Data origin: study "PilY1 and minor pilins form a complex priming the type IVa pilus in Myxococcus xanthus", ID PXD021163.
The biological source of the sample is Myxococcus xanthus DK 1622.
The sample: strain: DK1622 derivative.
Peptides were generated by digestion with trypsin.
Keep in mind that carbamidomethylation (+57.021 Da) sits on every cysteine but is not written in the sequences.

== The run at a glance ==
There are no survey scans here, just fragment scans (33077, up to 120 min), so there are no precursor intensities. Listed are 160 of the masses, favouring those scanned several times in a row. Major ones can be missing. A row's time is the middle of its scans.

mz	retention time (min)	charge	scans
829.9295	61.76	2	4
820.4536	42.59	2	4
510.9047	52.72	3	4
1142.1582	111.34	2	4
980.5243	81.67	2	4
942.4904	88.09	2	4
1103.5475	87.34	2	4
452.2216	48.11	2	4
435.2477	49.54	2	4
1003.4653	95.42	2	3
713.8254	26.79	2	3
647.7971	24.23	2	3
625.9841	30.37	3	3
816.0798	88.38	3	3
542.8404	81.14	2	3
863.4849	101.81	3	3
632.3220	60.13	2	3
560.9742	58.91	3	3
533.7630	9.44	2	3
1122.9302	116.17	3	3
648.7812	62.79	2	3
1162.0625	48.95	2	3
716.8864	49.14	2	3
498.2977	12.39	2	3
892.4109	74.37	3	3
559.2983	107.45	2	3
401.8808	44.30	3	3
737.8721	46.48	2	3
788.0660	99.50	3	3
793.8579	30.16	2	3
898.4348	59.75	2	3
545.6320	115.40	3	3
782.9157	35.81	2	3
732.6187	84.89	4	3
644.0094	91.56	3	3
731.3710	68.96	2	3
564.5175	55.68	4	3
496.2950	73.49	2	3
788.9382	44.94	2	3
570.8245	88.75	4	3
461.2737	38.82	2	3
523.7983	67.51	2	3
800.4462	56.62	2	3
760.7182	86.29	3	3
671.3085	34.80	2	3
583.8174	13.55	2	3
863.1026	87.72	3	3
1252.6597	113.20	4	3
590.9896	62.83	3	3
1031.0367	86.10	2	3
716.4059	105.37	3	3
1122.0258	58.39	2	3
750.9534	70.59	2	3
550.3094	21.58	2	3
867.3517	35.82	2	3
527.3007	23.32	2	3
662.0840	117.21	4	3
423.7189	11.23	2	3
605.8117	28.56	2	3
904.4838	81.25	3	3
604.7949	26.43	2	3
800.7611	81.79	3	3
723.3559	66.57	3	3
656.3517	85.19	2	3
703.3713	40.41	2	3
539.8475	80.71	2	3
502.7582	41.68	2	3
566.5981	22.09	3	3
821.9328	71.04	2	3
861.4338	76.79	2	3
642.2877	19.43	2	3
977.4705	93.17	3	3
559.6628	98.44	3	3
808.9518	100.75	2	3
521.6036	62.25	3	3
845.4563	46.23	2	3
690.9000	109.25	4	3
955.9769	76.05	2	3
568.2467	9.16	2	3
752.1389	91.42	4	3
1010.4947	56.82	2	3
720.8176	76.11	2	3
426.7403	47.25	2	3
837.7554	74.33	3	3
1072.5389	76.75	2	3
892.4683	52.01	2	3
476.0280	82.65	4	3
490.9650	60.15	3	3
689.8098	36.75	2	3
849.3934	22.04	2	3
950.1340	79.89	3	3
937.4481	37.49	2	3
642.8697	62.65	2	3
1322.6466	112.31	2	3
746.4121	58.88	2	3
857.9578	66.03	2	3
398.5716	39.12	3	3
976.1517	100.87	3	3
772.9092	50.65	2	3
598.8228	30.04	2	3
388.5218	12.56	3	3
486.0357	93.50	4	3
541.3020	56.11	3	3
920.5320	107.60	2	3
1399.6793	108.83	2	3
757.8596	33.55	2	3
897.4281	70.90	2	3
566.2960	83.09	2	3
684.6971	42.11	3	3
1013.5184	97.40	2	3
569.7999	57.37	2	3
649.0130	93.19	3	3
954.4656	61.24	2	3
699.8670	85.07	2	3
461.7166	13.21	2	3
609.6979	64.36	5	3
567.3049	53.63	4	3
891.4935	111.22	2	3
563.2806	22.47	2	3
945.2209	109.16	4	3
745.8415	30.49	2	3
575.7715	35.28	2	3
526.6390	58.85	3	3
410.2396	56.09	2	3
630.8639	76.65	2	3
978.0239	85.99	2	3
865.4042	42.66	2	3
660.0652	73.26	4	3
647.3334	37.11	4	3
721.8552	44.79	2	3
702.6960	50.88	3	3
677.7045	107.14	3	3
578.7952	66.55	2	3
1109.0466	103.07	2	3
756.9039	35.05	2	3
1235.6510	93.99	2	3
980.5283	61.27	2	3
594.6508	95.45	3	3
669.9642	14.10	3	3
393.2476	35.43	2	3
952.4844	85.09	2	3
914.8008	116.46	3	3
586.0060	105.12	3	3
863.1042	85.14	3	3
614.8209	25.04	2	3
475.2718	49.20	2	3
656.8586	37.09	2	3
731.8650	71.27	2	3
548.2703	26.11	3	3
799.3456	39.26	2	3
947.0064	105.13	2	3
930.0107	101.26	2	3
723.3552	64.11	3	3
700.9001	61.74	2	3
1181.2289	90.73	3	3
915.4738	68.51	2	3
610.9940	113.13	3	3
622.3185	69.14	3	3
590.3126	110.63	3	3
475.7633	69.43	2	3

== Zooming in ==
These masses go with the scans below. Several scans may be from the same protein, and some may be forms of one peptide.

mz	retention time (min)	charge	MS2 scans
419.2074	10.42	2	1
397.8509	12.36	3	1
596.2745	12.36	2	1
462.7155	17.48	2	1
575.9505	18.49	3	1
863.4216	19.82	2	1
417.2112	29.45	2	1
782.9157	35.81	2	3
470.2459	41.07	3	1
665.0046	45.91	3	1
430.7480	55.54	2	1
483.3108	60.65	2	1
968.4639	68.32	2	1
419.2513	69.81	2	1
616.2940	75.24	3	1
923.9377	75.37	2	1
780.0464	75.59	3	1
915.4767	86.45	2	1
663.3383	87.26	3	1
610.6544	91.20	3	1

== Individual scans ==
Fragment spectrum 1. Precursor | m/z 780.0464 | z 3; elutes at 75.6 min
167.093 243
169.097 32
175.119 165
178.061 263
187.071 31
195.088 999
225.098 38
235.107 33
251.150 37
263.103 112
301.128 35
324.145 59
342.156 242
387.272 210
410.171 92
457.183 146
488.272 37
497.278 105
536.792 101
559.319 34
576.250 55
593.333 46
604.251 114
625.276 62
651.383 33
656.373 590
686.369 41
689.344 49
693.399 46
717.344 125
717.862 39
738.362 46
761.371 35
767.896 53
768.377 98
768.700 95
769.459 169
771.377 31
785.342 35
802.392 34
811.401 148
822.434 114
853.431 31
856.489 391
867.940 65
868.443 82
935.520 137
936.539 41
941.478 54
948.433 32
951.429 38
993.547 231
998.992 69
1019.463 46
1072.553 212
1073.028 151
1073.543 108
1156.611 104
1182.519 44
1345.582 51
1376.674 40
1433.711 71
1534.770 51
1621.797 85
Sequence: GHFDFISTGGYYHSLPGDVLR
Probability: 99%
From: Glutamine synthetase (glnA, Q1DDV0)
Marked peaks: 167.093 is a2; 175.119 is y1; 195.088 is b2; 225.098 is HS internal; 235.107 is FD-CO internal; 263.103 is FD internal; 301.128 is YH internal; 324.145 is b3-H2O; 342.156 is b3; 387.272 is y3; 410.171 is FDF internal; 457.183 is b4; 488.272 is y9-H2O 2+; 497.278 is y9 2+; 559.319 is y5; 604.251 is b5; 656.373 is y6; 769.459 is y7; 785.342 is b14 2+; 802.392 is y15-H2O 2+; 811.401 is y15 2+; 856.489 is y8; 867.940 is y16 2+; 868.443 is y16 2+ isotope; 941.478 is y17 2+; 993.547 is y9; 998.992 is y18 2+; 1019.463 is b10; 1156.611 is y10; 1182.519 is b11; 1345.582 is b12; 1433.711 is y13; 1534.770 is y14; 1621.797 is y15
Probable co-eluting peptide: GMGELHLEIYIER/2 at m/z 780.40, with 625.276 is b6; 738.362 is b7; 822.434 is y6; 935.520 is y7

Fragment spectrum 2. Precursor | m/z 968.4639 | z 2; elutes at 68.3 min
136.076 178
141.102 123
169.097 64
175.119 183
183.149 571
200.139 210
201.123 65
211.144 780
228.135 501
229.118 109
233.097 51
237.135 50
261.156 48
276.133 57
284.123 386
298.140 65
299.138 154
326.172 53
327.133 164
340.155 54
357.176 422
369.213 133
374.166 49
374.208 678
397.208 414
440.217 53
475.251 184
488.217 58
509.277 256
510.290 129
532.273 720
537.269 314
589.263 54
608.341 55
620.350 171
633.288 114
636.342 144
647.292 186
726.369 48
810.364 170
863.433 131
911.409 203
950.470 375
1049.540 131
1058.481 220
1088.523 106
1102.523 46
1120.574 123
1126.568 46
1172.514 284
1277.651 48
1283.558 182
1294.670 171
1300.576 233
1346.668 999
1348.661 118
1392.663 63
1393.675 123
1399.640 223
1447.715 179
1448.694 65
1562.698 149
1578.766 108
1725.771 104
Sequence: PLYYVQNFTYDGPGSSK
Probability: 99%
From: Uncharacterized protein (MXAN_6228, Q1CZ14)
Marked peaks: 136.076 is imm. Y; 183.149 is a2; 200.139 is VQ-CO internal; 211.144 is b2; 228.135 is VQ internal; 299.138 is YY-CO internal; 327.133 is YY internal; 374.208 is b3; 440.217 is LYY internal; 475.251 is y5; 509.277 is a4; 532.273 is y6; 537.269 is b4; 608.341 is a5; 636.342 is b5; 647.292 is y7; 810.364 is y8; 911.409 is y9; 1058.481 is y10; 1126.568 is b9; 1172.514 is y11; 1283.558 is y12-NH3; 1300.576 is y12; 1399.640 is y13; 1562.698 is y14; 1725.771 is y15

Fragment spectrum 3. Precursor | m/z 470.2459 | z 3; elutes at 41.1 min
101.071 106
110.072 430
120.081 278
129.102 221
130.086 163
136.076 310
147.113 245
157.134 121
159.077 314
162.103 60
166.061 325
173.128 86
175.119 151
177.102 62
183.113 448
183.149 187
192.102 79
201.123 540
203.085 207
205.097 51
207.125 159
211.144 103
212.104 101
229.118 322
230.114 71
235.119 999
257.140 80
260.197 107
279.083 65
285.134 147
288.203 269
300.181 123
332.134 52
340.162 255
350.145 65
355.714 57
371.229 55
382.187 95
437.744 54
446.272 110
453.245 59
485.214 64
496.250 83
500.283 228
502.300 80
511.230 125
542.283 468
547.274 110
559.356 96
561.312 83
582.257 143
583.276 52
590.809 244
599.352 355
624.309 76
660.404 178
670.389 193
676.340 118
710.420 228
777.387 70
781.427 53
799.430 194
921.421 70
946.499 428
Sequence: LDPHFEAPNQIK
Probability: 99%
From: Glutamine synthetase (glnA, Q1DDV0)
Marked peaks: 101.071 is imm. Q; 110.072 is imm. H; 120.081 is imm. F; 129.102 is y1-H2O; 130.086 is y1-NH3; 147.113 is y1; 201.123 is a2; 229.118 is b2; 260.197 is y2; 300.181 is y5 2+; 340.162 is PNQ internal; 350.145 is DPH internal; 371.229 is y3-NH3; 382.187 is PHF internal; 453.245 is PNQI internal; 485.214 is HFEA internal; 502.300 is y4; 511.230 is PHFE internal; 542.283 is y9 2+; 590.809 is y10 2+; 599.352 is y5; 670.389 is y6; 781.427 is y7-H2O; 799.430 is y7; 946.499 is y8

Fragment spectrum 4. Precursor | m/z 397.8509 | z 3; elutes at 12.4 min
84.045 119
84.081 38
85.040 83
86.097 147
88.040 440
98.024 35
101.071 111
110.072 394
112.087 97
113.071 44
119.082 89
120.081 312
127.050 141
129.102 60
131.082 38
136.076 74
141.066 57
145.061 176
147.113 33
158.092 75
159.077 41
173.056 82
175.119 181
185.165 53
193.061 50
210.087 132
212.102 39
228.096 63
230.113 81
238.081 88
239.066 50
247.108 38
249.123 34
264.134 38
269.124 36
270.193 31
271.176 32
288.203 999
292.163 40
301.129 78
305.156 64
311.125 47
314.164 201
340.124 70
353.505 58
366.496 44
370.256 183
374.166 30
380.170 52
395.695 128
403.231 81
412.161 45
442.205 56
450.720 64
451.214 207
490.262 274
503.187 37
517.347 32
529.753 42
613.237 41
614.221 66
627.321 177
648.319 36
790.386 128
Sequence: DGTQYHSDLR
Probability: 99%
From: Glutamine synthetase (glnA, Q1DDV0)
Marked peaks: 84.045 is imm. Q-NH3; 86.097 is imm. L/I; 88.040 is a1; 101.071 is imm. Q; 110.072 is imm. H; 112.087 is imm. R-NH3; 131.082 is GT-CO internal; 136.076 is imm. Y; 141.066 is GT-H2O internal; 145.061 is a2; 158.092 is y1-NH3; 159.077 is GT internal; 173.056 is b2; 175.119 is y1; 212.102 is TQ-H2O internal; 230.113 is TQ internal; 270.193 is y2-H2O; 271.176 is y2-NH3; 288.203 is y2; 301.129 is YH internal; 305.156 is y5-H2O 2+; 314.164 is y5 2+; 340.124 is HSD internal; 395.695 is y6 2+; 403.231 is y3; 450.720 is y7-H2O 2+; 451.214 is y7-NH3 2+; 490.262 is y4; 503.187 is YHSD internal; 529.753 is y9-H2O 2+; 627.321 is y5; 790.386 is y6

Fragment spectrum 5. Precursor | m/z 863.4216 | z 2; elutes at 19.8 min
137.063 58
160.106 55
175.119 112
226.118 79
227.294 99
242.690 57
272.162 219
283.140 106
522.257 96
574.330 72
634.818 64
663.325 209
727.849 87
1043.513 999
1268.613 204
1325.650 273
Sequence: TGLEGPQPQEDAEAKR
Probability: 90%
From: Glutamine synthetase (glnA, Q1DDV0)
Marked peaks: 175.119 is y1; 226.118 is PQ internal; 272.162 is b3; 283.140 is GPQ internal; 522.257 is y9 2+; 574.330 is y5; 634.818 is y11 2+; 663.325 is y12 2+; 727.849 is y13 2+; 1043.513 is y9; 1268.613 is y11; 1325.650 is y12

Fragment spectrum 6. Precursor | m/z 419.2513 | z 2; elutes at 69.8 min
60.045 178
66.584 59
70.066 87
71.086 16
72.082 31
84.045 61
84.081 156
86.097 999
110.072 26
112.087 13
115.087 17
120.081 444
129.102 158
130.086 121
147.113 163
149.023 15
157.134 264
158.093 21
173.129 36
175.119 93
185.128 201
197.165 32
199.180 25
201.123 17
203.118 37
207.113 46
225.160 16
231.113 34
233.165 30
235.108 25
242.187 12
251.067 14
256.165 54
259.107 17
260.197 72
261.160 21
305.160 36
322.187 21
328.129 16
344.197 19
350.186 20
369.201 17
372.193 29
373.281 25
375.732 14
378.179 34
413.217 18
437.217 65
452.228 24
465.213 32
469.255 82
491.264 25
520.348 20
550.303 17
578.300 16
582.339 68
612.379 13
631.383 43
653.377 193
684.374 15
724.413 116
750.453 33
Sequence: LAALFFR
Probability: 50%
Next best: LAAIFFR, 50%
Leucine and isoleucine cannot be told apart here.
From: Winged helix DNA-binding domain-containing protein (MXAN_5528, Q1D102)
Marked peaks for the first candidate: 86.097 is imm. L/I; 112.087 is imm. R-NH3; 120.081 is imm. F; 157.134 is a2; 158.093 is y1-NH3; 175.119 is y1; 185.128 is b2; 233.165 is LF-CO internal; 256.165 is b3; 261.160 is LF internal; 305.160 is y2-NH3; 322.187 is y2; 452.228 is y3-NH3; 469.255 is y3; 582.339 is y4; 653.377 is y5; 724.413 is y6

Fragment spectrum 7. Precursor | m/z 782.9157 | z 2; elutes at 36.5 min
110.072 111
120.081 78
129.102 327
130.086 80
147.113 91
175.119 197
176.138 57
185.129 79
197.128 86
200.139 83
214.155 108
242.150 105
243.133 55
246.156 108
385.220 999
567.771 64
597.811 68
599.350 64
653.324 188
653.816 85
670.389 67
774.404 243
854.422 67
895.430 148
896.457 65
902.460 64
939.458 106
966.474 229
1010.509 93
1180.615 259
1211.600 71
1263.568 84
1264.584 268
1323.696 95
Against scan 3, this peptide measures about 156.10 Da heavier. Recurring here: scan 3's y1, y5 and y6. Moved by the same mass: scan 3's b2 to 385.220 (b3 here).
Sequence: RLDPHFEAPNQIK
Probability: 90%
From: Glutamine synthetase (glnA, Q1DDV0)
Marked peaks: 110.072 is imm. H; 120.081 is imm. F; 129.102 is y1-H2O; 130.086 is y1-NH3; 147.113 is y1; 214.155 is QI-CO internal; 242.150 is QI internal; 385.220 is b3; 599.350 is y5; 653.324 is b11 2+; 670.389 is y6; 774.404 is parent-NH3 2+; 895.430 is b7; 966.474 is b8; 1180.615 is y10

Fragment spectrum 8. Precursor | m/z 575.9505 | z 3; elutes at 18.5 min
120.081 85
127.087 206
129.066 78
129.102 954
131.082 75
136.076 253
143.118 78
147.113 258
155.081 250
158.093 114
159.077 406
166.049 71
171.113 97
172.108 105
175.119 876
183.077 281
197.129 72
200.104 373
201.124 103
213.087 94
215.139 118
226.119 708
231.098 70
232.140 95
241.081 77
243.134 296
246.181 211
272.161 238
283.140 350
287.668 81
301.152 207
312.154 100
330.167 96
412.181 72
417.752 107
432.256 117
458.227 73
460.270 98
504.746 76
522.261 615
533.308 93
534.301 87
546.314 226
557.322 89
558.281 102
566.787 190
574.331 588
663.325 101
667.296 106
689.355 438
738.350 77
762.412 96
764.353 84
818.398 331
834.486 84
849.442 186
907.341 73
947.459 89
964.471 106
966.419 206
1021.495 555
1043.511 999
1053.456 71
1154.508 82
Same neutral mass as scan 5, at another charge. Shared peaks include scan 5's b3, y1, y5, y9, y9 2+ and y12 2+.
Sequence: TGLEGPQPQEDAEAKR
Probability: 99%
From: Glutamine synthetase (glnA, Q1DDV0)
Marked peaks: 131.082 is a2; 158.093 is y1-NH3; 159.077 is b2; 175.119 is y1; 272.161 is b3; 283.140 is GPQ internal; 287.668 is y5 2+; 412.181 is EGPQ internal; 458.227 is b5; 522.261 is y9 2+; 574.331 is y5; 663.325 is y12 2+; 689.355 is y6; 818.398 is y7; 1043.511 is y9

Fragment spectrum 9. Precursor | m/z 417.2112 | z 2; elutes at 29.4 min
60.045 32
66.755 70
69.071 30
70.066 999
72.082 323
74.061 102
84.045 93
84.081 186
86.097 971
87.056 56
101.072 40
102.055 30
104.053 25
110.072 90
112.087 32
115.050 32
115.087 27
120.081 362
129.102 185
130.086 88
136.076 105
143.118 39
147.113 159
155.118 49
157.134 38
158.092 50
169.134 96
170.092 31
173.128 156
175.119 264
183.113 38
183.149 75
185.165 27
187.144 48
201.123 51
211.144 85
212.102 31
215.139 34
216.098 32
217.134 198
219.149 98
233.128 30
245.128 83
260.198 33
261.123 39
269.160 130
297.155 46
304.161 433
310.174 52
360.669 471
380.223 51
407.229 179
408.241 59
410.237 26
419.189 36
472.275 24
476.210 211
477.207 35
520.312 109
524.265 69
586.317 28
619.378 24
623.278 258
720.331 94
Sequence: IPFGN(deam)ER
Probability: 99%
From: Glutamine synthetase (glnA, Q1DDV0)
Marked peaks: 70.066 is imm. P; 84.045 is imm. E-H2O; 86.097 is imm. L/I; 102.055 is imm. E; 112.087 is imm. R-NH3; 120.081 is imm. F; 158.092 is y1-NH3; 175.119 is y1; 183.149 is a2; 211.144 is b2; 217.134 is PF-CO internal; 245.128 is PF internal; 304.161 is y2; 360.669 is y6 2+; 419.189 is y3; 476.210 is y4; 623.278 is y5; 720.331 is y6

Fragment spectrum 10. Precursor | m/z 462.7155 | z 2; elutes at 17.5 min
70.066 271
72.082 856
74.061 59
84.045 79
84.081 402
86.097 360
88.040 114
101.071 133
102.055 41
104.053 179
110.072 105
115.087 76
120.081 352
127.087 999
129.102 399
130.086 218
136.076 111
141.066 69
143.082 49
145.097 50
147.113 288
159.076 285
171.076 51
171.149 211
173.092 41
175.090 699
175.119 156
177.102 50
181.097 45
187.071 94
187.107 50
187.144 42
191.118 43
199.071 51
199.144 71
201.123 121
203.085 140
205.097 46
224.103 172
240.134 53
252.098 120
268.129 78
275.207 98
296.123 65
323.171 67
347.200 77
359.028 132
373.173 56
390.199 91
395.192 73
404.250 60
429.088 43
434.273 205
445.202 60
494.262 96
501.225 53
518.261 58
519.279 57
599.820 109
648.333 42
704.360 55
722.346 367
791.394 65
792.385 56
Sequence: AMGFQNEK
Probability: 99%
From: Glutamine synthetase (glnA, Q1DDV0)
Marked peaks: 84.045 is imm. E-H2O; 84.081 is imm. K-NH3; 101.071 is imm. Q; 102.055 is imm. E; 104.053 is imm. M; 120.081 is imm. F; 129.102 is y1-H2O; 130.086 is y1-NH3; 147.113 is y1; 175.090 is a2; 203.085 is b2; 373.173 is y3-NH3; 390.199 is y3; 518.261 is y4; 722.346 is y6

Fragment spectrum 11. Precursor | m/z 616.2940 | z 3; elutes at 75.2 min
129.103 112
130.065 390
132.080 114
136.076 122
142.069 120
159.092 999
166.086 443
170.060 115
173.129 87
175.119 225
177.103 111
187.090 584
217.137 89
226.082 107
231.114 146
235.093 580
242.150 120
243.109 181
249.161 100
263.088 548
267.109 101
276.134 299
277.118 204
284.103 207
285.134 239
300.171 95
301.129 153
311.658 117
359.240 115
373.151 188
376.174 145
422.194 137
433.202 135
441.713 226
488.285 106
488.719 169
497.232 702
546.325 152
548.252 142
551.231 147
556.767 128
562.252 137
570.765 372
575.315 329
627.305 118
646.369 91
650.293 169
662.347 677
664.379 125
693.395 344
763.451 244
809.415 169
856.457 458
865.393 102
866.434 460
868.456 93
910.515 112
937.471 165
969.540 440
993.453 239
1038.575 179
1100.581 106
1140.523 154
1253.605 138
Sequence: FHHEVTNQFLWNQF
Probability: 99%
From: Glutamine synthetase (glnA, Q1DDV0)
Marked peaks: 159.092 is imm. W; 166.086 is y1; 276.134 is y2-H2O; 277.118 is y2-NH3; 285.134 is b2; 422.194 is b3; 433.202 is b7 2+; 488.719 is b8-NH3 2+; 497.232 is b8 2+; 551.231 is b4; 562.252 is b9-NH3 2+; 570.765 is b9 2+; 627.305 is b10 2+; 865.393 is b7; 993.453 is b8; 1140.523 is b9; 1253.605 is b10
Probable co-eluting peptide: IGAVHSVVFAGFSSEALR/3 at m/z 616.33, with 175.119 is y1; 242.150 is b3; 359.240 is y3; 488.285 is y4; 575.315 is y5; 662.347 is y6; 664.379 is b7; 809.415 is y7; 866.434 is y8; 910.515 is b9; 937.471 is y9; 1038.575 is b11

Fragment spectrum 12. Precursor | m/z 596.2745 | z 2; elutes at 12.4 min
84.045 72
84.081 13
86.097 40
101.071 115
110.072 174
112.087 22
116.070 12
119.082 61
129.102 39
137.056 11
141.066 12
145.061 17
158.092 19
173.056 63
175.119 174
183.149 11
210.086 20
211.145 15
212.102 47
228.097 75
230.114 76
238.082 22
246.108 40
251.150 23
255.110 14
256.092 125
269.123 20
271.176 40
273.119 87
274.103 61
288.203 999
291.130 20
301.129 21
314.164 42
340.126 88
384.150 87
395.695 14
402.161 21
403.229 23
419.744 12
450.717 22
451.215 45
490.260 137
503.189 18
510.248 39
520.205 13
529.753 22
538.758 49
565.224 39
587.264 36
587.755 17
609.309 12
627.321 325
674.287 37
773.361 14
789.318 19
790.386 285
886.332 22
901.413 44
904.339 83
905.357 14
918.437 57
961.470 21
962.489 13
Same neutral mass as scan 4, at another charge and at about the same time. The peaks in common include that scan's y1, y2, y3, y4, y5, y5 2+, y6 and y6 2+.
Sequence: DGTQYHSDLR
Probability: 99%
From: Glutamine synthetase (glnA, Q1DDV0)
Marked peaks: 84.045 is imm. Q-NH3; 86.097 is imm. L/I; 101.071 is imm. Q; 110.072 is imm. H; 112.087 is imm. R-NH3; 145.061 is a2; 158.092 is y1-NH3; 173.056 is b2; 175.119 is y1; 212.102 is TQ-H2O internal; 230.114 is TQ internal; 246.108 is a3; 256.092 is b3-H2O; 271.176 is y2-NH3; 274.103 is b3; 288.203 is y2; 301.129 is YH internal; 314.164 is y5 2+; 340.126 is HSD internal; 384.150 is b4-H2O; 395.695 is y6 2+; 402.161 is b4; 403.229 is y3; 450.717 is y7-H2O 2+; 451.215 is y7-NH3 2+; 490.260 is y4; 503.189 is YHSD internal; 510.248 is y8 2+; 529.753 is y9-H2O 2+; 538.758 is y9 2+; 565.224 is b5; 587.264 is parent-H2O 2+; 587.755 is parent-NH3 2+; 609.309 is y5-H2O; 627.321 is y5; 773.361 is y6-NH3; 789.318 is b7; 790.386 is y6; 886.332 is b8-H2O; 901.413 is y7-NH3; 904.339 is b8; 918.437 is y7

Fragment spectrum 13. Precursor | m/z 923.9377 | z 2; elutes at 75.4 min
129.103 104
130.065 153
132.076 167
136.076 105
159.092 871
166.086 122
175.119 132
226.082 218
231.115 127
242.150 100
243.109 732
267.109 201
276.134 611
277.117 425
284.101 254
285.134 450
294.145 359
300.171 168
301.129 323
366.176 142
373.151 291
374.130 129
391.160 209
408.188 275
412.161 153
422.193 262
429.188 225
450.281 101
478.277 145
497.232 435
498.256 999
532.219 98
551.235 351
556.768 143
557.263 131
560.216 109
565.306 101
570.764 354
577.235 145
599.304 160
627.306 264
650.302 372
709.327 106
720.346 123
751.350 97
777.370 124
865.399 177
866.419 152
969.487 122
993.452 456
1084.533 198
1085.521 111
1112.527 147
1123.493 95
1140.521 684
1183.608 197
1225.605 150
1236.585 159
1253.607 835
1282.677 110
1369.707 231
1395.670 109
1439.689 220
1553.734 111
Same neutral mass as scan 11, at another charge and at about the same time. Recurring here: that scan's b7, b8, b8 2+, b9, b9 2+, b10, b10 2+ and y1.
Sequence: FHHEVTNQFLWNQF
Probability: 99%
From: Glutamine synthetase (glnA, Q1DDV0)
Marked peaks: 159.092 is imm. W; 166.086 is y1; 243.109 is NQ internal; 267.109 is HE internal; 276.134 is y2-H2O; 277.117 is y2-NH3; 285.134 is b2; 294.145 is y2; 300.171 is LW internal; 301.129 is WN internal; 366.176 is HEV internal; 391.160 is y3-NH3; 408.188 is y3; 422.193 is b3; 429.188 is WNQ internal; 497.232 is b8 2+; 551.235 is b4; 570.764 is b9 2+; 577.235 is y4-NH3; 627.306 is b10 2+; 650.302 is b5; 720.346 is b11 2+; 751.350 is b6; 777.370 is b12 2+; 865.399 is b7; 993.452 is b8; 1112.527 is a9; 1123.493 is b9-NH3; 1140.521 is b9; 1225.605 is a10; 1236.585 is b10-NH3; 1253.607 is b10; 1439.689 is b11; 1553.734 is b12

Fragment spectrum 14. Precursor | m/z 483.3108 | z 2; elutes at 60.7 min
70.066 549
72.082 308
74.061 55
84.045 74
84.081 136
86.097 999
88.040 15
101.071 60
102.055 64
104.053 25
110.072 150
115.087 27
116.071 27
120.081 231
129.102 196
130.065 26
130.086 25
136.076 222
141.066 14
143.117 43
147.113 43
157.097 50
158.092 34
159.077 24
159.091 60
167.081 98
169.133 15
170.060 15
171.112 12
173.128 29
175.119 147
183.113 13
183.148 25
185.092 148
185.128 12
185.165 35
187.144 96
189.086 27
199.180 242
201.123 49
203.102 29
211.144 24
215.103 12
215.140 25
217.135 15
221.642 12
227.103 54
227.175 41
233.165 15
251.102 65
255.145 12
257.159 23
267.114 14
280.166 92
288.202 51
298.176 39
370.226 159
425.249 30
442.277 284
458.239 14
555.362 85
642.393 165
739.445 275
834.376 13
Sequence: LLPSLPVAR
Probability: 99%
From: Membrane protein (MXAN_6687, Q1CXR9)
Marked peaks: 70.066 is imm. P; 72.082 is imm. V; 86.097 is imm. L/I; 143.117 is VA-CO internal; 157.097 is PS-CO internal; 158.092 is y1-NH3; 167.081 is PS-H2O internal; 171.112 is VA internal; 173.128 is SL-CO internal; 175.119 is y1; 183.113 is SL-H2O internal; 183.148 is LP-CO internal; 185.092 is PS internal; 199.180 is a2; 201.123 is SL internal; 211.144 is LP internal; 221.642 is y4 2+; 227.175 is b2; 280.166 is LPS-H2O internal; 298.176 is LPS internal; 370.226 is y7 2+; 425.249 is y4-NH3; 442.277 is y4; 555.362 is y5; 642.393 is y6; 739.445 is y7

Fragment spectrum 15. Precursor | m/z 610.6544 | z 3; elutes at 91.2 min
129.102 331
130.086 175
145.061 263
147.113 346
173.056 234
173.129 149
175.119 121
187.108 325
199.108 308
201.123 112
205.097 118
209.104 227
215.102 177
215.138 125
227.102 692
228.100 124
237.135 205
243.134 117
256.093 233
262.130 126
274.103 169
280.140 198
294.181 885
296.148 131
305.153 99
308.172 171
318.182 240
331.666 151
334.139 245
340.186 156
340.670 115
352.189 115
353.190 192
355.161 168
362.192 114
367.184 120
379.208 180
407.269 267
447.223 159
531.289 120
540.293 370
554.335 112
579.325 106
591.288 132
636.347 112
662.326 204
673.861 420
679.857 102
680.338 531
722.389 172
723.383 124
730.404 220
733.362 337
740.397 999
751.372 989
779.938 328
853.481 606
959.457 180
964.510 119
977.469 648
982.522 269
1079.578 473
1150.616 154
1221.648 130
Sequence: DGTVVHAAPEIEGFLFK
Probability: 99%
From: Glutamine synthetase (glnA, Q1DDV0)
Marked peaks: 129.102 is y1-H2O; 130.086 is y1-NH3; 145.061 is a2; 147.113 is y1; 173.056 is b2; 173.129 is TV-CO internal; 199.108 is PE-CO internal; 201.123 is TV internal; 205.097 is GF internal; 209.104 is HA internal; 215.138 is EI-CO internal; 227.102 is PE internal; 237.135 is VH internal; 243.134 is EI internal; 256.093 is b3-H2O; 274.103 is b3; 280.140 is HAA internal; 294.181 is y2; 296.148 is b6-H2O 2+; 305.153 is b6 2+; 308.172 is VHA internal; 318.182 is GFL internal; 331.666 is b7-H2O 2+; 334.139 is EGF internal; 340.186 is PEI internal; 340.670 is b7 2+; 355.161 is b4-H2O; 362.192 is y6-NH3 2+; 367.184 is b8-H2O 2+; 379.208 is VHAA internal; 407.269 is y3; 447.223 is IEGF internal; 531.289 is y9-H2O 2+; 540.293 is y9 2+; 554.335 is y4; 591.288 is b6-H2O; 662.326 is b7-H2O; 679.857 is y12 2+; 680.338 is b7; 722.389 is y6-H2O; 723.383 is a8; 733.362 is b8-H2O; 740.397 is y6; 751.372 is b8; 853.481 is y7; 959.457 is b10-H2O; 964.510 is y8-H2O; 977.469 is b10; 982.522 is y8; 1079.578 is y9; 1150.616 is y10; 1221.648 is y11

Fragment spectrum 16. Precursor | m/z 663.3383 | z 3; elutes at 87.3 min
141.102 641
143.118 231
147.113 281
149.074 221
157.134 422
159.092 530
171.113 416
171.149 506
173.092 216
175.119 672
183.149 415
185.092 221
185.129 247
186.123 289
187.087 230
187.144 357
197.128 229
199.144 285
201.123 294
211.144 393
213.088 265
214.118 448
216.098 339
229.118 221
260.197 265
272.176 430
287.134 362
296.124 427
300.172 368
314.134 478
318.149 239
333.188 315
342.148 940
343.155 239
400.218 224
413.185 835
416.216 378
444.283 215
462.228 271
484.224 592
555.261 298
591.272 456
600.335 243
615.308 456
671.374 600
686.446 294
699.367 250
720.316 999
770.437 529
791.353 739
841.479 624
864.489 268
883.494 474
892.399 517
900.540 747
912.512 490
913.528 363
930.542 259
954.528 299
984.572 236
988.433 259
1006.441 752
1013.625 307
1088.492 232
Sequence: LWSQALLAVNTAEEEASR
Probability: 99%
From: Phasin family protein (MXAN_3080, Q1D7U0)
Marked peaks: 159.092 is imm. W; 175.119 is y1; 272.176 is a2; 287.134 is y5-H2O 2+; 300.172 is b2; 333.188 is y3; 400.218 is SQAL internal; 462.228 is y4; 591.272 is y5; 720.316 is y6; 791.353 is y7; 883.494 is b8; 892.399 is y8; 988.433 is y9-H2O; 1006.441 is y9; 1088.492 is y10-NH3
Probable co-eluting peptide: DPTIDVVVLDIK/2 at m/z 663.88, with 147.113 is y1; 213.088 is b2; 260.197 is y2; 314.134 is b3; 686.446 is y6; 900.540 is y8; 1013.625 is y9

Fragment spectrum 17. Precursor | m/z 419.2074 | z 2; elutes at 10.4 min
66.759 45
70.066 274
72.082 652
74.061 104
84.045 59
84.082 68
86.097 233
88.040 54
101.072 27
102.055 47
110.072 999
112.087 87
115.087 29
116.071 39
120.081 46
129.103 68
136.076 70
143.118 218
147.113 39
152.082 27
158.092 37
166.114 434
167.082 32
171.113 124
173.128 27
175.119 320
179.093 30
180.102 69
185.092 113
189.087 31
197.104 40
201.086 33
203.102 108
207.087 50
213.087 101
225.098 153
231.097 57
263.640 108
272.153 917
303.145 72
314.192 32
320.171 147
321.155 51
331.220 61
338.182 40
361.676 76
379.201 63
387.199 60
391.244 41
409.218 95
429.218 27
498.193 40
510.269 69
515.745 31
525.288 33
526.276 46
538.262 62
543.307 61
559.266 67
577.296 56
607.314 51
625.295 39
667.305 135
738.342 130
Sequence: VAEEAYR
Probability: 99%
From: Winged helix DNA-binding domain-containing protein (MXAN_5528, Q1D102)
Marked peaks: 72.082 is imm. V; 84.045 is imm. E-H2O; 102.055 is imm. E; 112.087 is imm. R-NH3; 136.076 is imm. Y; 143.118 is a2; 158.092 is y1-NH3; 171.113 is b2; 175.119 is y1; 320.171 is y2-H2O; 321.155 is y2-NH3; 338.182 is y2; 409.218 is y3; 538.262 is y4; 667.305 is y5; 738.342 is y6

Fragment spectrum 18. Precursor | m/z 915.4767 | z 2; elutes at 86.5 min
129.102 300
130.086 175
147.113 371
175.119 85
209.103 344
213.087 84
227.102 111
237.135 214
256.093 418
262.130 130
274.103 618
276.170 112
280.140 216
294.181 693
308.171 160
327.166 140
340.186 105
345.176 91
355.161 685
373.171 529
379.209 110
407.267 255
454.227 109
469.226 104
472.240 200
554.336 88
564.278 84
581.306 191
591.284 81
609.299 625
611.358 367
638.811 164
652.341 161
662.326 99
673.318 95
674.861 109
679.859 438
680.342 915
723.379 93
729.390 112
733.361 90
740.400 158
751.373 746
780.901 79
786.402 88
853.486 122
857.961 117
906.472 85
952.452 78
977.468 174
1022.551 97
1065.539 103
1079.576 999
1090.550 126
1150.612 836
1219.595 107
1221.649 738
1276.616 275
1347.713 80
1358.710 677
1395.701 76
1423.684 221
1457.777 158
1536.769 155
The same neutral mass as scan 15, at another charge, but 5 min earlier. The peaks in common include that scan's y3, y4, y6, y7, y9, y10, y11 and y12 2+.
Sequence: DGTVVHAAPEIEGFLFK
Probability: 99%
From: Glutamine synthetase (glnA, Q1DDV0)
Marked peaks: 129.102 is y1-H2O; 130.086 is y1-NH3; 147.113 is y1; 209.103 is HA internal; 227.102 is PE internal; 237.135 is VH internal; 256.093 is b3-H2O; 274.103 is b3; 276.170 is y2-H2O; 280.140 is HAA internal; 294.181 is y2; 308.171 is VHA internal; 340.186 is PEI internal; 345.176 is a4; 355.161 is b4-H2O; 373.171 is b4; 379.209 is VHAA internal; 407.267 is y3; 454.227 is b5-H2O; 469.226 is PEIE internal; 472.240 is b5; 554.336 is y4; 581.306 is a6; 591.284 is b6-H2O; 609.299 is b6; 611.358 is y5; 638.811 is b13 2+; 652.341 is a7; 662.326 is b7-H2O; 673.318 is PEIEGF internal; 679.859 is y12 2+; 680.342 is b7; 723.379 is a8; 729.390 is y13 2+; 733.361 is b8-H2O; 740.400 is y6; 751.373 is b8; 853.486 is y7; 857.961 is y16 2+; 906.472 is parent-H2O 2+; 977.468 is b10; 1079.576 is y9; 1090.550 is b11; 1150.612 is y10; 1219.595 is b12; 1221.649 is y11; 1276.616 is b13; 1358.710 is y12; 1423.684 is b14; 1457.777 is y13; 1536.769 is b15

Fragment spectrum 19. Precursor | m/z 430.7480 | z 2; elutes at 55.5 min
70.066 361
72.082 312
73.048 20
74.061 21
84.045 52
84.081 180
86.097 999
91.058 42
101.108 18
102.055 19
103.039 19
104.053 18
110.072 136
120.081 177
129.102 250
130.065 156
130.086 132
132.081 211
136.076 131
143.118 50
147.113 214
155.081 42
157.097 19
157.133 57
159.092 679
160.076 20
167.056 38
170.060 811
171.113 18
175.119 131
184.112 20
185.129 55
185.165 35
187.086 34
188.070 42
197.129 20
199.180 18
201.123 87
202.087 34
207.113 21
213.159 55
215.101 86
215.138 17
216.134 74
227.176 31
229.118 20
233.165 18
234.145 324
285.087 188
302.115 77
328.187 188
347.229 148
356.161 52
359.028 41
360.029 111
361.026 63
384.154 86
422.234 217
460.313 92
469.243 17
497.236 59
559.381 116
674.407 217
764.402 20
Sequence: WDVLLSK
Probability: 99%
From: Uncharacterized protein (MXAN_6228, Q1CZ14)
Marked peaks: 72.082 is imm. V; 84.081 is imm. K-NH3; 86.097 is imm. L/I; 101.108 is imm. K; 129.102 is y1-H2O; 130.086 is y1-NH3; 147.113 is y1; 159.092 is imm. W; 185.165 is VL-CO internal; 199.180 is LL-CO internal; 201.123 is LS internal; 213.159 is VL internal; 215.101 is DV internal; 216.134 is y2-H2O; 227.176 is LL internal; 234.145 is y2; 302.115 is b2; 328.187 is DVL internal; 347.229 is y3; 422.234 is parent-NH3 2+; 460.313 is y4; 559.381 is y5; 674.407 is y6

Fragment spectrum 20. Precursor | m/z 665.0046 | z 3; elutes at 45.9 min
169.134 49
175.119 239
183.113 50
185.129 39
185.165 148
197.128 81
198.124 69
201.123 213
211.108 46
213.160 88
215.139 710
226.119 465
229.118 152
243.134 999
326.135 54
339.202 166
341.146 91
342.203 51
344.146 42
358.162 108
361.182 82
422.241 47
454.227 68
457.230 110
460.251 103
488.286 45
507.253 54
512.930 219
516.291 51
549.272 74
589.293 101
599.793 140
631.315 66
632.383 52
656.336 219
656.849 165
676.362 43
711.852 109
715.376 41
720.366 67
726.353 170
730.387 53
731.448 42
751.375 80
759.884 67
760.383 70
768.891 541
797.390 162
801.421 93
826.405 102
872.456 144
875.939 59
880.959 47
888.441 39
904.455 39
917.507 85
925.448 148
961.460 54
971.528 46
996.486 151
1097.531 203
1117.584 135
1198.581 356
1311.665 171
Sequence: IEVDPQLTTAQAHEVADR
Probability: 99%
From: Cation efflux family protein (MXAN_3043, Q1D7X1)
Marked peaks: 175.119 is y1; 198.124 is PQ-CO internal; 201.123 is EV-CO internal; 211.108 is EV-H2O internal; 215.139 is a2; 226.119 is PQ internal; 229.118 is EV internal; 243.134 is b2; 326.135 is EVD-H2O internal; 339.202 is PQL internal; 341.146 is DPQ internal; 342.203 is b3; 344.146 is EVD internal; 361.182 is y3; 454.227 is y8-H2O 2+; 457.230 is b4; 460.251 is y4; 549.272 is y10 2+; 589.293 is y5; 599.793 is y11 2+; 656.336 is y12 2+; 711.852 is y13-NH3 2+; 720.366 is y13 2+; 726.353 is y6; 759.884 is y14-H2O 2+; 760.383 is y14-NH3 2+; 768.891 is y14 2+; 797.390 is y7; 826.405 is y15 2+; 875.939 is y16 2+; 925.448 is y8; 996.486 is y9; 1097.531 is y10; 1198.581 is y11; 1311.665 is y12

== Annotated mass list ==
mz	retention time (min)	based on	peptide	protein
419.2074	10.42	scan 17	VAEEAYR	Winged helix DNA-binding domain-containing protein (Q1D102)
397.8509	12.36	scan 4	DGTQYHSDLR	glnA
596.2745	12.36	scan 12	DGTQYHSDLR	glnA
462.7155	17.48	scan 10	AMGFQNEK	glnA
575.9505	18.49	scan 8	TGLEGPQPQEDAEAKR	glnA
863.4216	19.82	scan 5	TGLEGPQPQEDAEAKR	glnA
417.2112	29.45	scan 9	IPFGN(deam)ER	glnA
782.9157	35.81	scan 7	RLDPHFEAPNQIK	glnA
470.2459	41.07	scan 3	LDPHFEAPNQIK	glnA
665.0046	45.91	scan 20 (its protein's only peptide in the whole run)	IEVDPQLTTAQAHEVADR	Cation efflux family protein (Q1D7X1) (rests on one peptide)
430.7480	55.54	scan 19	WDVLLSK	Uncharacterized protein (Q1CZ14)
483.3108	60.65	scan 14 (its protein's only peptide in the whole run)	LLPSLPVAR	Membrane protein (Q1CXR9) (rests on one peptide)
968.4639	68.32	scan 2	PLYYVQNFTYDGPGSSK	Uncharacterized protein (Q1CZ14)
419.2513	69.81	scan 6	LAALFFR (I or L uncertain)	Winged helix DNA-binding domain-containing protein (Q1D102)
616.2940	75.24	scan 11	FHHEVTNQFLWNQF	glnA
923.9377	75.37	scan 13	FHHEVTNQFLWNQF	glnA
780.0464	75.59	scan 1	GHFDFISTGGYYHSLPGDVLR	glnA
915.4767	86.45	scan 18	DGTVVHAAPEIEGFLFK	glnA
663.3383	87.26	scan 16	LWSQALLAVNTAEEEASR	Phasin family protein (Q1D7U0)
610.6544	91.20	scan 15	DGTVVHAAPEIEGFLFK	glnA

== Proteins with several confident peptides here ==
- Scans 1, 3, 4, 5, 7, 8, 9, 10, 11, 12, 13, 15 and 18: 9 peptides of Glutamine synthetase (glnA, Q1DDV0). These scans cover residues 132-141, 155-171, 183-203, 215-222, 335-347, 359-365, 390-405 and 466-479 of its 479 residues.
- Scans 2 and 19: 2 peptides of Uncharacterized protein (MXAN_6228, Q1CZ14). These scans cover residues 2-18 and 71-77 of its 81 residues.
- Scans 6 and 17: 2 peptides of Winged helix DNA-binding domain-containing protein (MXAN_5528, Q1D102). These scans cover residues 105-111 and 227-233 of its 422 residues.